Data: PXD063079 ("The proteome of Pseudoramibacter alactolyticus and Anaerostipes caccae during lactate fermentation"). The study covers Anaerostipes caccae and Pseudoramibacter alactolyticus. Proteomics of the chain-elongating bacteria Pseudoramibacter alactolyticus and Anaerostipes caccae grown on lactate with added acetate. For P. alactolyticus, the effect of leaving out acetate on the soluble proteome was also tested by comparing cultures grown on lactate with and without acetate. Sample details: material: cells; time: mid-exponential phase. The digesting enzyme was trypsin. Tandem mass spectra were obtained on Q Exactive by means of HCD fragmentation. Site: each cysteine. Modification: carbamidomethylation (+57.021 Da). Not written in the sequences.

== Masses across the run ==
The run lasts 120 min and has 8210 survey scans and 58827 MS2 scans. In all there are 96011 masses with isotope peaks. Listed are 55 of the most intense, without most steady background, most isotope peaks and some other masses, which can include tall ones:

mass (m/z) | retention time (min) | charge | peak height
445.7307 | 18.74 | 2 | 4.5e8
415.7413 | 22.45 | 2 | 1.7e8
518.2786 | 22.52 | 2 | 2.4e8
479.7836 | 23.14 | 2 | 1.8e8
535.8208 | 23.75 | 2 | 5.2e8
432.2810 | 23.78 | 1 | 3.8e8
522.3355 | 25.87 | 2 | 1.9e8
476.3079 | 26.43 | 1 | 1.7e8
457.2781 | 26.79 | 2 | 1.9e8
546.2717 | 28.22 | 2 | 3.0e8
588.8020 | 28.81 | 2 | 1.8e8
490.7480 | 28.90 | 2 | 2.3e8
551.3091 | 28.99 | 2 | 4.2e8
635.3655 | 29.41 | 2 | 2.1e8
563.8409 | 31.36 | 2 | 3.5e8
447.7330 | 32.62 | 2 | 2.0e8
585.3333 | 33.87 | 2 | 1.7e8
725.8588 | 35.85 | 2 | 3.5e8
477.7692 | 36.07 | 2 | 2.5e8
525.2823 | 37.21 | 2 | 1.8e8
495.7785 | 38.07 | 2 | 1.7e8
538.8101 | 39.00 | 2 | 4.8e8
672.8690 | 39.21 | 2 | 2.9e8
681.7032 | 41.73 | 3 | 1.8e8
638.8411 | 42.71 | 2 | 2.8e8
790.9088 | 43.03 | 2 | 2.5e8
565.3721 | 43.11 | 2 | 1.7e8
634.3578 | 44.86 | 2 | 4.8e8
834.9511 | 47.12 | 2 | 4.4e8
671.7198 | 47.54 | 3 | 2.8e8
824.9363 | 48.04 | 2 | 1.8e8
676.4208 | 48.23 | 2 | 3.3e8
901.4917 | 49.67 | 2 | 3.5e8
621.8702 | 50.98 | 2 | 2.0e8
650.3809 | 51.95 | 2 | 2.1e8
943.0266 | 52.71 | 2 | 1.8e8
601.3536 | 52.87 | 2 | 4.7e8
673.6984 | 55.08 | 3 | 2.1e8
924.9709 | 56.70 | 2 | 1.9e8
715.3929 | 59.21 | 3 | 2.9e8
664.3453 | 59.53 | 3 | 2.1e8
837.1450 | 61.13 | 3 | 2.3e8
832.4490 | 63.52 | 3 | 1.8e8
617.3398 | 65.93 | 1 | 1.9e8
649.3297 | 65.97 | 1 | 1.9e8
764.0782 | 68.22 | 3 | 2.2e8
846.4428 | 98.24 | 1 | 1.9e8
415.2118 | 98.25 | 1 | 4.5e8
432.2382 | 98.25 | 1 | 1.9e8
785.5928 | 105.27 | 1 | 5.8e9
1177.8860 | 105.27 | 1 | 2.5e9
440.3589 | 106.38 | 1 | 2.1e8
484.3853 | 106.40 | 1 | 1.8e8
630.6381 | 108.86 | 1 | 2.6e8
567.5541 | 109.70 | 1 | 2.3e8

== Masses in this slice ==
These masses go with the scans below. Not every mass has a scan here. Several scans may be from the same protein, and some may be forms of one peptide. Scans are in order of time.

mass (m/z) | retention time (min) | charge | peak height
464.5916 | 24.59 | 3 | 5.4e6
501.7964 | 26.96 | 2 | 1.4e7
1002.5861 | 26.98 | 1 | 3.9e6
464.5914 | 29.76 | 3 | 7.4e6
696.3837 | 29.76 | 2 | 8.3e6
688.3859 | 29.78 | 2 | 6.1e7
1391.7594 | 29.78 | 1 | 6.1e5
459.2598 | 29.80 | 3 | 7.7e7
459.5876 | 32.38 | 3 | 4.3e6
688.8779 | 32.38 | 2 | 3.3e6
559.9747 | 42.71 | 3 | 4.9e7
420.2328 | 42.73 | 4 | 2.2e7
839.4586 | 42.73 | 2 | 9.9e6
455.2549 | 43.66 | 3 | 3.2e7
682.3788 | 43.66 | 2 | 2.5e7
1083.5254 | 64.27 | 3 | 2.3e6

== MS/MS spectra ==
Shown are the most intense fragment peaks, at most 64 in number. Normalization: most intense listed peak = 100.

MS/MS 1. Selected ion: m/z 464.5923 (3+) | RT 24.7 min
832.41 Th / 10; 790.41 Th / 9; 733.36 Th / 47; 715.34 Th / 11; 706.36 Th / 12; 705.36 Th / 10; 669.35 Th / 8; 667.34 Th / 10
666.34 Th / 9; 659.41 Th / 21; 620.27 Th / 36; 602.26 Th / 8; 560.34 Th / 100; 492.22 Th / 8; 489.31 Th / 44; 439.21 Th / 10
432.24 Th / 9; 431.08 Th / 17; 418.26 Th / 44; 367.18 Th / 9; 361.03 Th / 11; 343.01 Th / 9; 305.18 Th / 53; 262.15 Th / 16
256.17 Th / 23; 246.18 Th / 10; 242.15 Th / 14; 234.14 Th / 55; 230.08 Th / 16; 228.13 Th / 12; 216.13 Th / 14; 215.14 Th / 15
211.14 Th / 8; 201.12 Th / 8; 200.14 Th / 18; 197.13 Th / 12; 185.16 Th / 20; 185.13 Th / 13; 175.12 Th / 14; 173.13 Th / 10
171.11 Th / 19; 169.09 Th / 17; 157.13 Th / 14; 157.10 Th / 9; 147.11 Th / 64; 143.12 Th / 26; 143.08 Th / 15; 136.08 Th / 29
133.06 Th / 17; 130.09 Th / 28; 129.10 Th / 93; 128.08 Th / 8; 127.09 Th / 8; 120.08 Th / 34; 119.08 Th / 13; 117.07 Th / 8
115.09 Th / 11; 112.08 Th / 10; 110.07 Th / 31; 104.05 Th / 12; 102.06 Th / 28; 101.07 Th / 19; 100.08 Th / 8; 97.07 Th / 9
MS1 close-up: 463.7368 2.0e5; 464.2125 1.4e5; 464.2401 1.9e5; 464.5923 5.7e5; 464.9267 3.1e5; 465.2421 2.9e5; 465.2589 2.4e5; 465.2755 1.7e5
Proposed peptide: M(ox)NKTELVAAIASK
Match confidence: 99%
Runners-up: nothing close
Protein: DNA-binding protein HU (hup, B0MEU3, Anaerostipes caccae)
Fragment assignments: imm. E 102.06 | imm. M 104.05 | AA-CO internal 115.09 | y(1)-H2O+ 129.10 | y(1)-NH3+ 130.09 | AA internal 143.08 | VA-CO internal 143.12 | y(1)+ 147.11 | AI-CO internal 157.13 | VA internal 171.11 | AI internal 185.13 | y(4)-NH3++ 201.12 | y(2)-H2O+ 216.13 | y(2)+ 234.14 | VAA internal 242.15 | AAI internal 256.17 | y(3)+ 305.18 | b(6)++ 367.18 | y(4)+ 418.26 | y(5)+ 489.31 | y(6)+ 560.34 | b(5)-H2O+ 602.26 | b(5)+ 620.27 | y(7)+ 659.41 | a(6)+ 705.36 | b(6)-H2O+ 715.34 | b(6)+ 733.36

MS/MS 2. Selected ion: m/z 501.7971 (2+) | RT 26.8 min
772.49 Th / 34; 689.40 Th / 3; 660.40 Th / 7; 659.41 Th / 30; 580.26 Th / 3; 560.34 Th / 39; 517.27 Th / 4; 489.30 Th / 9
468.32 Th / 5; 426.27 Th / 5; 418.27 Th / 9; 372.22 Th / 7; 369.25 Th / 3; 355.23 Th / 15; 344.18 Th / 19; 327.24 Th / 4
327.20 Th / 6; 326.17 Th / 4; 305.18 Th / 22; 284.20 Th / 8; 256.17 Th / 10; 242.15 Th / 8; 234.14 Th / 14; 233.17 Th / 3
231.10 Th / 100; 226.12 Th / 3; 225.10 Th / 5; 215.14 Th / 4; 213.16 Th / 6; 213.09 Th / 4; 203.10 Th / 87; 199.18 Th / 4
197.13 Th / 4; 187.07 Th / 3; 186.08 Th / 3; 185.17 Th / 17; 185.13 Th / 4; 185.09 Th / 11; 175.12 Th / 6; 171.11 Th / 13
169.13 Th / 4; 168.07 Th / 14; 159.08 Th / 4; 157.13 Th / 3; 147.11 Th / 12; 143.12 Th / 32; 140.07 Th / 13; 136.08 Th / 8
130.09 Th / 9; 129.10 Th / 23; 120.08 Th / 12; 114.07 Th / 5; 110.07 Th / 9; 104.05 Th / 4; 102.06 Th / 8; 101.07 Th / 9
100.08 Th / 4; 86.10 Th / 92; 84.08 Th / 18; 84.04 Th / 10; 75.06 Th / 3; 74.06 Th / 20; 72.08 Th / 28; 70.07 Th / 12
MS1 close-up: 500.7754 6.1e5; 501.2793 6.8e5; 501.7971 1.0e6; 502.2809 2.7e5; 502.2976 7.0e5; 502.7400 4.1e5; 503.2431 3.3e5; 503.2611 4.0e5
Compared with scan 1, the neutral mass is about 389.18 Da lighter. Shared peaks include that scan's y(1)+, y(2)+, y(3)+, y(4)+, y(5)+, y(6)+ and y(7)+. Shifted by that mass: scan 1's b(5)+ to 231.10 (b(2)+ here), b(6)+ to 344.18 (b(3)+ here).
Proposed peptide: TELVAAIASK
Match confidence: 99%
Runners-up: nothing close
Protein: DNA-binding protein HU (hup, B0MEU3, Anaerostipes caccae)
Fragment assignments: imm. V 72.08 | a(1)+ 74.06 | imm. E-H2O 84.04 | imm. K-NH3 84.08 | imm. L/I 86.10 | imm. E 102.06 | y(1)-H2O+ 129.10 | y(1)-NH3+ 130.09 | VA-CO internal 143.12 | y(1)+ 147.11 | AI-CO internal 157.13 | AS internal 159.08 | VA internal 171.11 | AI internal 185.13 | LV-CO internal 185.17 | a(2)+ 203.10 | b(2)-H2O+ 213.09 | LV internal 213.16 | b(2)+ 231.10 | y(2)+ 234.14 | VAA internal 242.15 | AAI internal 256.17 | LVA internal 284.20 | y(3)+ 305.18 | b(3)-H2O+ 326.17 | AAIA internal 327.20 | b(3)+ 344.18 | LVAA internal 355.23 | y(4)+ 418.27 | y(5)+ 489.30 | y(6)+ 560.34 | y(7)+ 659.41 | y(8)+ 772.49

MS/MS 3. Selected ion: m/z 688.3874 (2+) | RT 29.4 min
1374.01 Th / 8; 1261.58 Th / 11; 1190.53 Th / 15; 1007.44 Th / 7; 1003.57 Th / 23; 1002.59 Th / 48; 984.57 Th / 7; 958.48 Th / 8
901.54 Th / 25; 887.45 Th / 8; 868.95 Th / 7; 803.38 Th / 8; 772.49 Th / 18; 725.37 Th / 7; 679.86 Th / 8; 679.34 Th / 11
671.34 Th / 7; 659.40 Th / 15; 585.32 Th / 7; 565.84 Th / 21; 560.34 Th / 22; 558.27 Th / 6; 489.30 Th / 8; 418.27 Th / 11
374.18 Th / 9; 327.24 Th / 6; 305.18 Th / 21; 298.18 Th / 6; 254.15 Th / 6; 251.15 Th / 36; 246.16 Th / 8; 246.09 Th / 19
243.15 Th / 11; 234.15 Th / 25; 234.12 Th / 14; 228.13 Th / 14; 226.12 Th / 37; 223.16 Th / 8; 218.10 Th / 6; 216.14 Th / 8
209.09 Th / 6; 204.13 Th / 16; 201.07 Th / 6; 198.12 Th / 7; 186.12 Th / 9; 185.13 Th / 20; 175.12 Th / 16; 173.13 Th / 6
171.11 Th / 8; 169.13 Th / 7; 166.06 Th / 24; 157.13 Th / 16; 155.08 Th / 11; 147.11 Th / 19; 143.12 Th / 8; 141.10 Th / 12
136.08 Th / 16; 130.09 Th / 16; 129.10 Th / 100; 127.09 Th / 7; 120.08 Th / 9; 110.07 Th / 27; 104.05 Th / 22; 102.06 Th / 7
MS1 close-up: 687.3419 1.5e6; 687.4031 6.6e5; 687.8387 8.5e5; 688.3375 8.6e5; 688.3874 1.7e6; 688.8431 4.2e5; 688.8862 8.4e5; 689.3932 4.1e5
Against scan 1, the neutral mass is about 15.99 Da lighter. The peaks in common include that scan's y(1)+, y(2)+, y(3)+, y(4)+, y(5)+, y(6)+ and y(7)+.
Proposed peptide: MNKTELVAAIASK
Match confidence: 99%
Runners-up: nothing close
Protein: DNA-binding protein HU (hup, B0MEU3, Anaerostipes caccae)
Fragment assignments: imm. E 102.06 | imm. M 104.05 | y(1)-H2O+ 129.10 | y(1)-NH3+ 130.09 | y(1)+ 147.11 | y(2)-H2O+ 216.14 | a(2)+ 218.10 | y(2)+ 234.15 | b(2)+ 246.09 | y(3)+ 305.18 | b(3)+ 374.18 | y(4)+ 418.27 | y(5)+ 489.30 | y(6)+ 560.34 | y(11)++ 565.84 | y(7)+ 659.40 | precursor-NH3++ 679.86 | y(8)+ 772.49 | b(8)+ 887.45 | y(9)+ 901.54 | y(10)-H2O+ 984.57 | y(10)+ 1002.59

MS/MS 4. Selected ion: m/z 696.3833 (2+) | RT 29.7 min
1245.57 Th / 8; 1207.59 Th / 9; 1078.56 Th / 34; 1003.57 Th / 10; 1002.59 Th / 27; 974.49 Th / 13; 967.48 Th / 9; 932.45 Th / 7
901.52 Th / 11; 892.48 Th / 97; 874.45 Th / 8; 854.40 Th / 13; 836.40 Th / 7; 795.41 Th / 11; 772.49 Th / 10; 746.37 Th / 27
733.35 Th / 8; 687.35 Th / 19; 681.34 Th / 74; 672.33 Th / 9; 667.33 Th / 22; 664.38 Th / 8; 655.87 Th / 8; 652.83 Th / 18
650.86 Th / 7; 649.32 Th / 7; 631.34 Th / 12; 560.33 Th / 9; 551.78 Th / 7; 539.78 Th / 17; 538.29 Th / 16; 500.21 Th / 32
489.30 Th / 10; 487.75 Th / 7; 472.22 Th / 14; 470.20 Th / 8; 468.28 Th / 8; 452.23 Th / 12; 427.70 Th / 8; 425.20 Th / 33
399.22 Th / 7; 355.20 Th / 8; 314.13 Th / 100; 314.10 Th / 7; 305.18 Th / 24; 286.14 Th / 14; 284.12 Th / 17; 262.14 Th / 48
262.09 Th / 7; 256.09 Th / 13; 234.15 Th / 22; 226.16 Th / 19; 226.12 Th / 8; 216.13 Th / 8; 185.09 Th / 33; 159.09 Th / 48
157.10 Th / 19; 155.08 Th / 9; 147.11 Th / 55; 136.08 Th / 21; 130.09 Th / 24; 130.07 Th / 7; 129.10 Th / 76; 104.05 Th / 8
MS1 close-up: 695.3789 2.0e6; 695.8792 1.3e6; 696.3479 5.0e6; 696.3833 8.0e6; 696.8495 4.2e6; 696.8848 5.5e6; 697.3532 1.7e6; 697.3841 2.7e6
The same neutral mass as scan 1, in a different charge state, but 5 min later. Shared peaks include scan 1's b(6)+, y(1)+, y(2)+, y(3)+, y(5)+ and y(6)+.
Proposed peptide: M(ox)NKTELVAAIASK
Match confidence: 99%
Runners-up: nothing close
Protein: DNA-binding protein HU (hup, B0MEU3, Anaerostipes caccae)
Fragment assignments: imm. M 104.05 | y(1)-H2O+ 129.10 | y(1)-NH3+ 130.09 | y(1)+ 147.11 | y(2)-H2O+ 216.13 | y(2)+ 234.15 | b(2)+ 262.09 | y(3)+ 305.18 | b(8)++ 452.23 | b(9)++ 487.75 | y(5)+ 489.30 | y(6)+ 560.33 | b(6)+ 733.35 | y(8)+ 772.49 | y(9)+ 901.52 | b(9)+ 974.49 | y(10)+ 1002.59

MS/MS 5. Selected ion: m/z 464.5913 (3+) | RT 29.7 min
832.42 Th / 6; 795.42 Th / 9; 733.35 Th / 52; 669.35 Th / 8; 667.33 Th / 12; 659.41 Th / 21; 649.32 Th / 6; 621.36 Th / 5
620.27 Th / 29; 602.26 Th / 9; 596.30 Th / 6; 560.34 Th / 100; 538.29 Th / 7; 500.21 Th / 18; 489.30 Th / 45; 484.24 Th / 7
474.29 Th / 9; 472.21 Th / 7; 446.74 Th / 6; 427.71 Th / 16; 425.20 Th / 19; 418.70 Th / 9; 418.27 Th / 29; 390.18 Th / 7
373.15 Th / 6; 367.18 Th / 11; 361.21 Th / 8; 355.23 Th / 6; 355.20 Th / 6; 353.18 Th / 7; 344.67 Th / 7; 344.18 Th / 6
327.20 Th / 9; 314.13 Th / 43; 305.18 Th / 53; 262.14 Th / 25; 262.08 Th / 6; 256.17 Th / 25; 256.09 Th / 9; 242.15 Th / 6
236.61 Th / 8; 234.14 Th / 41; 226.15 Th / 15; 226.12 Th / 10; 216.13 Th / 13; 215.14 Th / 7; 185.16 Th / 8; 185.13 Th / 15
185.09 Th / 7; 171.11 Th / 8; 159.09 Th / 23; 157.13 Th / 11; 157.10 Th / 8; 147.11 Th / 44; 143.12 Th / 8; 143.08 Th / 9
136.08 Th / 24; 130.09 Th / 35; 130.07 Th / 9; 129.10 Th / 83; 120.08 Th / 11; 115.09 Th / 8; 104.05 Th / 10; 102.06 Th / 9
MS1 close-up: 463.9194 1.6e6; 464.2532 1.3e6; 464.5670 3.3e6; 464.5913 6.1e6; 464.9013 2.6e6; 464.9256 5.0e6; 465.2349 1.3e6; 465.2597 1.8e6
The same neutral mass as scan 4, in a different charge state and at about the same time. Recurring here: scan 4's b(2)+, b(6)+, y(1)+, y(2)+, y(3)+, y(5)+ and y(6)+.
Proposed peptide: M(ox)NKTELVAAIASK
Match confidence: 99%
Runners-up: nothing close
Protein: DNA-binding protein HU (hup, B0MEU3, Anaerostipes caccae)
Fragment assignments: imm. E 102.06 | imm. M 104.05 | AA-CO internal 115.09 | y(1)-H2O+ 129.10 | y(1)-NH3+ 130.09 | AA internal 143.08 | VA-CO internal 143.12 | y(1)+ 147.11 | AI-CO internal 157.13 | VA internal 171.11 | AI internal 185.13 | y(2)-H2O+ 216.13 | y(2)+ 234.14 | VAA internal 242.15 | AAI internal 256.17 | b(2)+ 262.08 | y(3)+ 305.18 | AAIA internal 327.20 | TEL internal 344.18 | LVAA internal 355.23 | b(6)++ 367.18 | b(3)-NH3+ 373.15 | b(3)+ 390.18 | y(4)+ 418.27 | y(5)+ 489.30 | y(6)+ 560.34 | b(5)-H2O+ 602.26 | b(5)+ 620.27 | y(7)+ 659.41 | b(6)+ 733.35 | b(7)+ 832.42

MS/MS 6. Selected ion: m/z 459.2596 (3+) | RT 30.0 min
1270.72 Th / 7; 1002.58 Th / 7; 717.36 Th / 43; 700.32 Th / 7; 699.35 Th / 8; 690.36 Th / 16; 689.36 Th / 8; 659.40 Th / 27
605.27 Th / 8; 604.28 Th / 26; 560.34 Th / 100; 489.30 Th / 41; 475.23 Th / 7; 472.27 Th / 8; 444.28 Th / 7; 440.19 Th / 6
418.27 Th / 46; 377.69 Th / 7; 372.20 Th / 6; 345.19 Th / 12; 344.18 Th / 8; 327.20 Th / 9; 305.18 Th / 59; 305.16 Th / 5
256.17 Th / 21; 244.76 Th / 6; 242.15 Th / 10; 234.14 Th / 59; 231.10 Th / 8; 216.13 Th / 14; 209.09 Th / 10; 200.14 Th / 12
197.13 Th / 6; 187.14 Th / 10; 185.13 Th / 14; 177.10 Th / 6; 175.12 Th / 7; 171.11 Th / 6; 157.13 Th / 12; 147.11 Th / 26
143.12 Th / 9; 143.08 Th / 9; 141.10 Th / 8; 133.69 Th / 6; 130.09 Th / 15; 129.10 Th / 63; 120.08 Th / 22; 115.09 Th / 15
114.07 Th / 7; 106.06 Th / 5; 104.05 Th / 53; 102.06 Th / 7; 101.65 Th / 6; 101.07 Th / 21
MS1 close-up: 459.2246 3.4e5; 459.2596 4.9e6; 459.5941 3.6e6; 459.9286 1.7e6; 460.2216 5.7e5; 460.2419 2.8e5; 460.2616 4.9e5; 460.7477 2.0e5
The same neutral mass as scan 3, at another charge. Shared peaks include that scan's y(1)+, y(2)+, y(3)+, y(4)+, y(5)+, y(6)+, y(7)+ and y(10)+.
Proposed peptide: MNKTELVAAIASK
Match confidence: 99%
Runners-up: nothing close
Protein: DNA-binding protein HU (hup, B0MEU3, Anaerostipes caccae)
Fragment assignments: imm. E 102.06 | imm. M 104.05 | AA-CO internal 115.09 | y(1)-H2O+ 129.10 | y(1)-NH3+ 130.09 | AA internal 143.08 | VA-CO internal 143.12 | y(1)+ 147.11 | AI-CO internal 157.13 | VA internal 171.11 | AI internal 185.13 | y(2)-H2O+ 216.13 | TE internal 231.10 | y(2)+ 234.14 | VAA internal 242.15 | AAI internal 256.17 | y(3)+ 305.18 | AAIA internal 327.20 | TEL internal 344.18 | y(4)+ 418.27 | y(5)-NH3+ 472.27 | b(4)+ 475.23 | y(5)+ 489.30 | y(6)+ 560.34 | b(5)+ 604.28 | y(7)+ 659.40 | b(6)-H2O+ 699.35 | b(6)+ 717.36 | y(10)+ 1002.58

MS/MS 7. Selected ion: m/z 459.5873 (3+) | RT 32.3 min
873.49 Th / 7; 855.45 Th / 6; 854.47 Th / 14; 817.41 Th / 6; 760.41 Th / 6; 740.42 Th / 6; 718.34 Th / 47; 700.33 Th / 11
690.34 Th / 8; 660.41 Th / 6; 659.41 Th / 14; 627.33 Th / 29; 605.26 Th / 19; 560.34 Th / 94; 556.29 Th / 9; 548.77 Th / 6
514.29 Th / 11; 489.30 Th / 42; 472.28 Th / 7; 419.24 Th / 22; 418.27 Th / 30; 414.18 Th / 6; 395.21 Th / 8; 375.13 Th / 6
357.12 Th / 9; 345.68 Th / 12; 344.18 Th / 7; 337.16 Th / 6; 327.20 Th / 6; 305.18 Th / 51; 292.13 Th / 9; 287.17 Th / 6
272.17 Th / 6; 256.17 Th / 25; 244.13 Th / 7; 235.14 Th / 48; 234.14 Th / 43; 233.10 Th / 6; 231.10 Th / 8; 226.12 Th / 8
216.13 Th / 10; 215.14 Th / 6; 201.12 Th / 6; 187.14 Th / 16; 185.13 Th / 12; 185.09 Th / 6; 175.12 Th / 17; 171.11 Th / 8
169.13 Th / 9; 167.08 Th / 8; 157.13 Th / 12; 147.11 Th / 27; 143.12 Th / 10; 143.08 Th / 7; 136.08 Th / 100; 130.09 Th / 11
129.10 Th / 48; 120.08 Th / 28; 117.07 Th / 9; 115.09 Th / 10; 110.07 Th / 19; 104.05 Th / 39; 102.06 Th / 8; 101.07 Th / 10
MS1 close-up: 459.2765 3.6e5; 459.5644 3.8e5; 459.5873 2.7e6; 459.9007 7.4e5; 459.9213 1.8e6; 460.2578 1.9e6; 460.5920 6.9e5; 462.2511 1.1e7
Compared with scan 3, the neutral mass is about 0.98 Da heavier. Recurring here: that scan's y(1)+, y(2)+, y(3)+, y(4)+, y(5)+, y(6)+ and y(7)+.
Proposed peptide: MN(deam)KTELVAAIASK
Match confidence: 95%
Runners-up: nothing close
Protein: DNA-binding protein HU (hup, B0MEU3, Anaerostipes caccae)
Fragment assignments: imm. E 102.06 | imm. M 104.05 | AA-CO internal 115.09 | y(1)-H2O+ 129.10 | y(1)-NH3+ 130.09 | AA internal 143.08 | VA-CO internal 143.12 | y(1)+ 147.11 | AI-CO internal 157.13 | VA internal 171.11 | AI internal 185.13 | y(4)-NH3++ 201.12 | y(2)-H2O+ 216.13 | TE internal 231.10 | y(2)+ 234.14 | N(deam)K internal 244.13 | AAI internal 256.17 | y(3)-H2O+ 287.17 | y(3)+ 305.18 | AAIA internal 327.20 | TEL internal 344.18 | y(4)+ 418.27 | y(5)-NH3+ 472.28 | y(5)+ 489.30 | y(6)+ 560.34 | b(5)+ 605.26 | y(7)+ 659.41 | b(6)+ 718.34 | b(7)+ 817.41

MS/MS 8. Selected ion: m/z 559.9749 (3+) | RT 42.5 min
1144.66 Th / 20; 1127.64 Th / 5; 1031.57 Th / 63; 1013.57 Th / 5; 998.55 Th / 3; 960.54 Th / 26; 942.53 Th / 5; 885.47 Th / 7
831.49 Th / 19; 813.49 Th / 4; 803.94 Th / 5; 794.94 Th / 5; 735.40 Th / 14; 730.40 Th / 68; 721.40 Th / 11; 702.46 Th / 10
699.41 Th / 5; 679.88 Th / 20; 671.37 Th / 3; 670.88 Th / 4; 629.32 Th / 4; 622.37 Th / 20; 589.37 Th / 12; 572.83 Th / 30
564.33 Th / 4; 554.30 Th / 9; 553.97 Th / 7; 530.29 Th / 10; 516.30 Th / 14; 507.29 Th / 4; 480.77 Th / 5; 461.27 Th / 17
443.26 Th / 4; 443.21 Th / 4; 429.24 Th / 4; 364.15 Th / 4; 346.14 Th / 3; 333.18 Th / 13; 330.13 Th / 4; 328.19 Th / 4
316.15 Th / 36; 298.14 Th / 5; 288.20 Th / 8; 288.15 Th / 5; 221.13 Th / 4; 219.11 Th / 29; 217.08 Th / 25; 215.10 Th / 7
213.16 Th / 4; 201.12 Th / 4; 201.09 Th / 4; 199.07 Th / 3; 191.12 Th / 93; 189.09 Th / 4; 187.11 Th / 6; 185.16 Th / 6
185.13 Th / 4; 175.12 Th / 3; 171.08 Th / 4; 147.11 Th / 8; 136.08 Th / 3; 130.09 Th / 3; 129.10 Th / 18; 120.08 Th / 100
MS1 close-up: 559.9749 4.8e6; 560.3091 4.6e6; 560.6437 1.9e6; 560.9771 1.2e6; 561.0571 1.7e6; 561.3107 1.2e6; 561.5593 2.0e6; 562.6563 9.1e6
Proposed peptide: AFTDVIAEELKKGEK
Match confidence: 99%
Runners-up: nothing close
Protein: DNA-binding protein HU (hup, B0MEU3, Anaerostipes caccae)
Fragment assignments: imm. F 120.08 | y(1)-H2O+ 129.10 | y(1)-NH3+ 130.09 | y(1)+ 147.11 | IA internal 185.13 | VI-CO internal 185.16 | DV-CO internal 187.11 | TD-CO internal 189.09 | a(2)+ 191.12 | TD-H2O internal 199.07 | AE internal 201.09 | VI internal 213.16 | DV internal 215.10 | TD internal 217.08 | b(2)+ 219.11 | y(3)-NH3+ 316.15 | DVI internal 328.19 | AEE internal 330.13 | y(3)+ 333.18 | FTD-H2O internal 346.14 | FTD internal 364.15 | TDVI internal 429.24 | IAEE internal 443.21 | y(4)-H2O+ 443.26 | y(4)+ 461.27 | y(8)++ 480.77 | y(9)-H2O++ 507.29 | precursor-H2O+++ 553.97 | precursor-NH3+++ 554.30 | y(10)++ 572.83 | y(5)+ 589.37 | y(11)++ 622.37 | y(12)-H2O++ 670.88 | y(12)-NH3++ 671.37 | y(12)++ 679.88 | y(6)+ 702.46 | y(13)-H2O++ 721.40 | y(13)++ 730.40 | y(14)-H2O++ 794.94 | y(14)++ 803.94 | y(7)-H2O+ 813.49 | y(7)+ 831.49 | y(8)-H2O+ 942.53 | y(8)+ 960.54 | y(9)-H2O+ 1013.57 | y(9)+ 1031.57 | y(10)-NH3+ 1127.64 | y(10)+ 1144.66

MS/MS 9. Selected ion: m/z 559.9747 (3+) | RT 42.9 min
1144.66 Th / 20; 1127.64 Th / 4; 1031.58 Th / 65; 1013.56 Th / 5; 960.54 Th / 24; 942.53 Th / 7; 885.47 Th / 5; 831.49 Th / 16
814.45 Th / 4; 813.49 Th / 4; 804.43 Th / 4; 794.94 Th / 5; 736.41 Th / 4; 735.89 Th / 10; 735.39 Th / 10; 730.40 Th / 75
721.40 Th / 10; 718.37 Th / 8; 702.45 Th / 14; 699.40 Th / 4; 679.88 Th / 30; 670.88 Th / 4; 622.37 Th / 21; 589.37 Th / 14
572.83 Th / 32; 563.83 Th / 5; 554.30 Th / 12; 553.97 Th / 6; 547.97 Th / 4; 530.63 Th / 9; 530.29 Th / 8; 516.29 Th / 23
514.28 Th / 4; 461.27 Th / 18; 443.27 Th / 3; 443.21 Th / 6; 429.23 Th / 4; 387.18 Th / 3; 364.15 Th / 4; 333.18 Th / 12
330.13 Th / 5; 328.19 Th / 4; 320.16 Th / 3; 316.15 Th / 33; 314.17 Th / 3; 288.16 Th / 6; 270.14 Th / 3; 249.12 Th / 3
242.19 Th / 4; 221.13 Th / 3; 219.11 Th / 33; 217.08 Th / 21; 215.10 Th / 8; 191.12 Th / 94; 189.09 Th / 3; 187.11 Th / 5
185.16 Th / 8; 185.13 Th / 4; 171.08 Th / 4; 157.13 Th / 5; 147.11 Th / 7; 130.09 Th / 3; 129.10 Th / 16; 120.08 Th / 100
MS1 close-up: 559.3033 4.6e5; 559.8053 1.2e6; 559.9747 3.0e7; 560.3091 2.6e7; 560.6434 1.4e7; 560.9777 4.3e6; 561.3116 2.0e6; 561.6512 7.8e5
Same precursor as scan 8 and at about the same time. Shared peaks include that scan's y(7)+, y(8)+, y(9)+, y(10)+, y(10)++, y(11)++, y(12)++ and y(13)++.
Proposed peptide: AFTDVIAEELKKGEK
Match confidence: 99%
Runners-up: nothing close
Protein: DNA-binding protein HU (hup, B0MEU3, Anaerostipes caccae)
Fragment assignments: imm. F 120.08 | y(1)-H2O+ 129.10 | y(1)-NH3+ 130.09 | y(1)+ 147.11 | IA-CO internal 157.13 | IA internal 185.13 | DV-CO internal 187.11 | TD-CO internal 189.09 | a(2)+ 191.12 | DV internal 215.10 | TD internal 217.08 | b(2)+ 219.11 | FT-CO internal 221.13 | LK internal 242.19 | FT internal 249.12 | IAE internal 314.17 | y(3)-NH3+ 316.15 | b(3)+ 320.16 | DVI internal 328.19 | AEE internal 330.13 | y(3)+ 333.18 | FTD internal 364.15 | TDVI internal 429.23 | IAEE internal 443.21 | y(4)-H2O+ 443.27 | y(4)+ 461.27 | y(9)++ 516.29 | precursor-H2O+++ 553.97 | precursor-NH3+++ 554.30 | y(10)-H2O++ 563.83 | y(10)++ 572.83 | y(5)+ 589.37 | y(11)++ 622.37 | y(12)-H2O++ 670.88 | y(12)++ 679.88 | y(6)+ 702.45 | b(7)+ 718.37 | y(13)-H2O++ 721.40 | y(13)++ 730.40 | y(14)-H2O++ 794.94 | y(7)-H2O+ 813.49 | y(7)+ 831.49 | y(8)-H2O+ 942.53 | y(8)+ 960.54 | y(9)-H2O+ 1013.56 | y(9)+ 1031.58 | y(10)-NH3+ 1127.64 | y(10)+ 1144.66

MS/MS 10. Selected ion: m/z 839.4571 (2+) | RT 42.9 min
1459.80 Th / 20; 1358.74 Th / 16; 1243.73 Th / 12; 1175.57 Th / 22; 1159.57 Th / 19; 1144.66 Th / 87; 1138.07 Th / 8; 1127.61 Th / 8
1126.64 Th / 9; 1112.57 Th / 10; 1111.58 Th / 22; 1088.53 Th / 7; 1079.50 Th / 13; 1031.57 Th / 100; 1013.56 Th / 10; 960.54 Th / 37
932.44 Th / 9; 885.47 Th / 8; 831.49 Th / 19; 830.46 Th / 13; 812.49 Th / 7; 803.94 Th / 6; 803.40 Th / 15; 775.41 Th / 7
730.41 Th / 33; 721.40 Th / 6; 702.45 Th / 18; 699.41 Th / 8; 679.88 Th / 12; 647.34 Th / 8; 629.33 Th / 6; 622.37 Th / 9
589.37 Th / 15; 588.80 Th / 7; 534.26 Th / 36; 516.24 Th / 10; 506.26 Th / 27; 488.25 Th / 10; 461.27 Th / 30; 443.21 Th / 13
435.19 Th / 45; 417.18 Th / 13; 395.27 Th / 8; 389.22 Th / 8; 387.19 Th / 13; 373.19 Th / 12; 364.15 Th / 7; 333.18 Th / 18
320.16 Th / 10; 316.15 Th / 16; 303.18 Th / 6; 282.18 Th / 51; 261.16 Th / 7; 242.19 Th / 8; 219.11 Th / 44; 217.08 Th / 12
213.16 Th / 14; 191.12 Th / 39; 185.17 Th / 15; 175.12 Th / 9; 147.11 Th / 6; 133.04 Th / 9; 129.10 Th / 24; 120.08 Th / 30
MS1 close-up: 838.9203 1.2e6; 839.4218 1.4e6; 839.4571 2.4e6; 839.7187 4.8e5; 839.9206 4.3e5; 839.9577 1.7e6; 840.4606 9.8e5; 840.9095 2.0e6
The same neutral mass as scan 9, at another charge and at about the same time. Recurring here: that scan's y(6)+, y(7)+, y(8)+, y(9)+, y(10)+, y(11)++, y(12)++ and y(13)++.
Proposed peptide: AFTDVIAEELKKGEK
Match confidence: 99%
Runners-up: nothing close
Protein: DNA-binding protein HU (hup, B0MEU3, Anaerostipes caccae)
Fragment assignments: imm. F 120.08 | y(1)-H2O+ 129.10 | y(1)+ 147.11 | VI-CO internal 185.17 | a(2)+ 191.12 | VI internal 213.16 | TD internal 217.08 | b(2)+ 219.11 | LK internal 242.19 | y(3)-NH3+ 316.15 | b(3)+ 320.16 | y(3)+ 333.18 | FTD internal 364.15 | b(4)-H2O+ 417.18 | b(4)+ 435.19 | y(4)+ 461.27 | a(5)+ 506.26 | b(5)-H2O+ 516.24 | b(5)+ 534.26 | y(5)+ 589.37 | y(11)++ 622.37 | b(6)-H2O+ 629.33 | b(6)+ 647.34 | y(12)++ 679.88 | y(6)+ 702.45 | y(13)-H2O++ 721.40 | y(13)++ 730.41 | y(14)++ 803.94 | precursor-H2O++ 830.46 | y(7)+ 831.49 | y(8)+ 960.54 | y(9)-H2O+ 1013.56 | y(9)+ 1031.57 | y(10)-H2O+ 1126.64 | y(10)+ 1144.66 | y(11)+ 1243.73 | y(13)+ 1459.80

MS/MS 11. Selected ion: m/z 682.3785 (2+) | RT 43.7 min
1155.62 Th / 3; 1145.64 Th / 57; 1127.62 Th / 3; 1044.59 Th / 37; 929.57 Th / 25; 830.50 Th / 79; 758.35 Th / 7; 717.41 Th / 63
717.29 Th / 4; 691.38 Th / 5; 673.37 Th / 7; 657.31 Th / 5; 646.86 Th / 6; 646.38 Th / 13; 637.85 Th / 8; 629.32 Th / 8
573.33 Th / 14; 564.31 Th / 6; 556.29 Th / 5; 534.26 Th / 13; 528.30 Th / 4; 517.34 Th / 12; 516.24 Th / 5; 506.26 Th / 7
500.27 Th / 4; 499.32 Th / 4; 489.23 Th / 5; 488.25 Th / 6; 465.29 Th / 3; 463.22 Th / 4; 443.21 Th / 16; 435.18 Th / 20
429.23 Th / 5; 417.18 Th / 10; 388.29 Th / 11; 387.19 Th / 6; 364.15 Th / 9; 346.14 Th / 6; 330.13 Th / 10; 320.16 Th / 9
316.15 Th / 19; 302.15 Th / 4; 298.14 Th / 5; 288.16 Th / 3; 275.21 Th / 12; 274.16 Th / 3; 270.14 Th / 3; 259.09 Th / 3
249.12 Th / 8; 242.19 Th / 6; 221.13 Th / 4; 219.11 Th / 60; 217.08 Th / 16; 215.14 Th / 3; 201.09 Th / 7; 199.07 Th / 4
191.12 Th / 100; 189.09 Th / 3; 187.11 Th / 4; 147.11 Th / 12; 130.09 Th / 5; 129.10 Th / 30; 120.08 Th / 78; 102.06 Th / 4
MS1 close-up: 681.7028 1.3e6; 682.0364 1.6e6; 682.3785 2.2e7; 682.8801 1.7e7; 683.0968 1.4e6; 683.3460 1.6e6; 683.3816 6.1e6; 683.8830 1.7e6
Relative to scan 10, this peptide measures about 314.16 Da lighter. Recurring here: that scan's b(2)+, b(3)+, b(4)+, b(5)+ and y(1)+. Shifted by that mass: that scan's y(5)+ to 275.21 (y(2)+ here), y(6)+ to 388.29 (y(3)+ here), y(7)+ to 517.34 (y(4)+ here), y(8)+ to 646.38 (y(5)+ here), y(9)+ to 717.41 (y(6)+ here).
Proposed peptide: AFTDVIAEELKK
Match confidence: 99%
Runners-up: nothing close
Protein: DNA-binding protein HU (hup, B0MEU3, Anaerostipes caccae)
Fragment assignments: imm. E 102.06 | imm. F 120.08 | y(1)-H2O+ 129.10 | y(1)-NH3+ 130.09 | y(1)+ 147.11 | TD-CO internal 189.09 | a(2)+ 191.12 | TD-H2O internal 199.07 | AE internal 201.09 | TD internal 217.08 | b(2)+ 219.11 | FT-CO internal 221.13 | LK internal 242.19 | FT internal 249.12 | EE internal 259.09 | y(2)+ 275.21 | TDV-H2O internal 298.14 | b(3)-H2O+ 302.15 | TDV internal 316.15 | b(3)+ 320.16 | AEE internal 330.13 | FTD-H2O internal 346.14 | FTD internal 364.15 | y(3)+ 388.29 | b(4)-H2O+ 417.18 | TDVI internal 429.23 | b(4)+ 435.18 | IAEE internal 443.21 | FTDV internal 463.22 | y(8)++ 465.29 | y(4)-H2O+ 499.32 | EELK internal 500.27 | a(5)+ 506.26 | b(5)-H2O+ 516.24 | y(4)+ 517.34 | b(5)+ 534.26 | y(10)-H2O++ 564.31 | y(10)++ 573.33 | y(11)-H2O++ 637.85 | y(5)+ 646.38 | y(11)++ 646.86 | precursor-H2O++ 673.37 | y(6)+ 717.41 | y(7)+ 830.50 | y(8)+ 929.57 | y(9)+ 1044.59 | y(10)-H2O+ 1127.62 | y(10)+ 1145.64

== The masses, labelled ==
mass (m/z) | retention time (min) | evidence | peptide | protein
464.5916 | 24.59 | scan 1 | M(ox)NKTELVAAIASK | hup
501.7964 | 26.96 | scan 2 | TELVAAIASK | hup
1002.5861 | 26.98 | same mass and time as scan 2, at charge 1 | TELVAAIASK | hup
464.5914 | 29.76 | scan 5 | M(ox)NKTELVAAIASK | hup
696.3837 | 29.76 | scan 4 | M(ox)NKTELVAAIASK | hup
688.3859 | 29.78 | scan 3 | MNKTELVAAIASK | hup
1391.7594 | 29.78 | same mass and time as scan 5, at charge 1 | M(ox)NKTELVAAIASK | hup
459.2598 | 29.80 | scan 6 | MNKTELVAAIASK | hup
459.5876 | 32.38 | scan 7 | MN(deam)KTELVAAIASK | hup
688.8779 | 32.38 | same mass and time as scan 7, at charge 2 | MN(deam)KTELVAAIASK | hup
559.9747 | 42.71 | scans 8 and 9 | AFTDVIAEELKKGEK | hup
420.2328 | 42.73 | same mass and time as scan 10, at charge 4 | AFTDVIAEELKKGEK | hup
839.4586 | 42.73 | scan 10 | AFTDVIAEELKKGEK | hup
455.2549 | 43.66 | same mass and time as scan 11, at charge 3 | AFTDVIAEELKK | hup
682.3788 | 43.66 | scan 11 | AFTDVIAEELKK | hup
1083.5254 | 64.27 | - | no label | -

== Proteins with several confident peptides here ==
- Scans 1, 2, 3, 4, 5, 6, 7, 8, 9, 10 and 11: 4 peptides of DNA-binding protein HU (hup, B0MEU3, Anaerostipes caccae). These scans cover residues 1-13 and 27-41 of its 92 residues.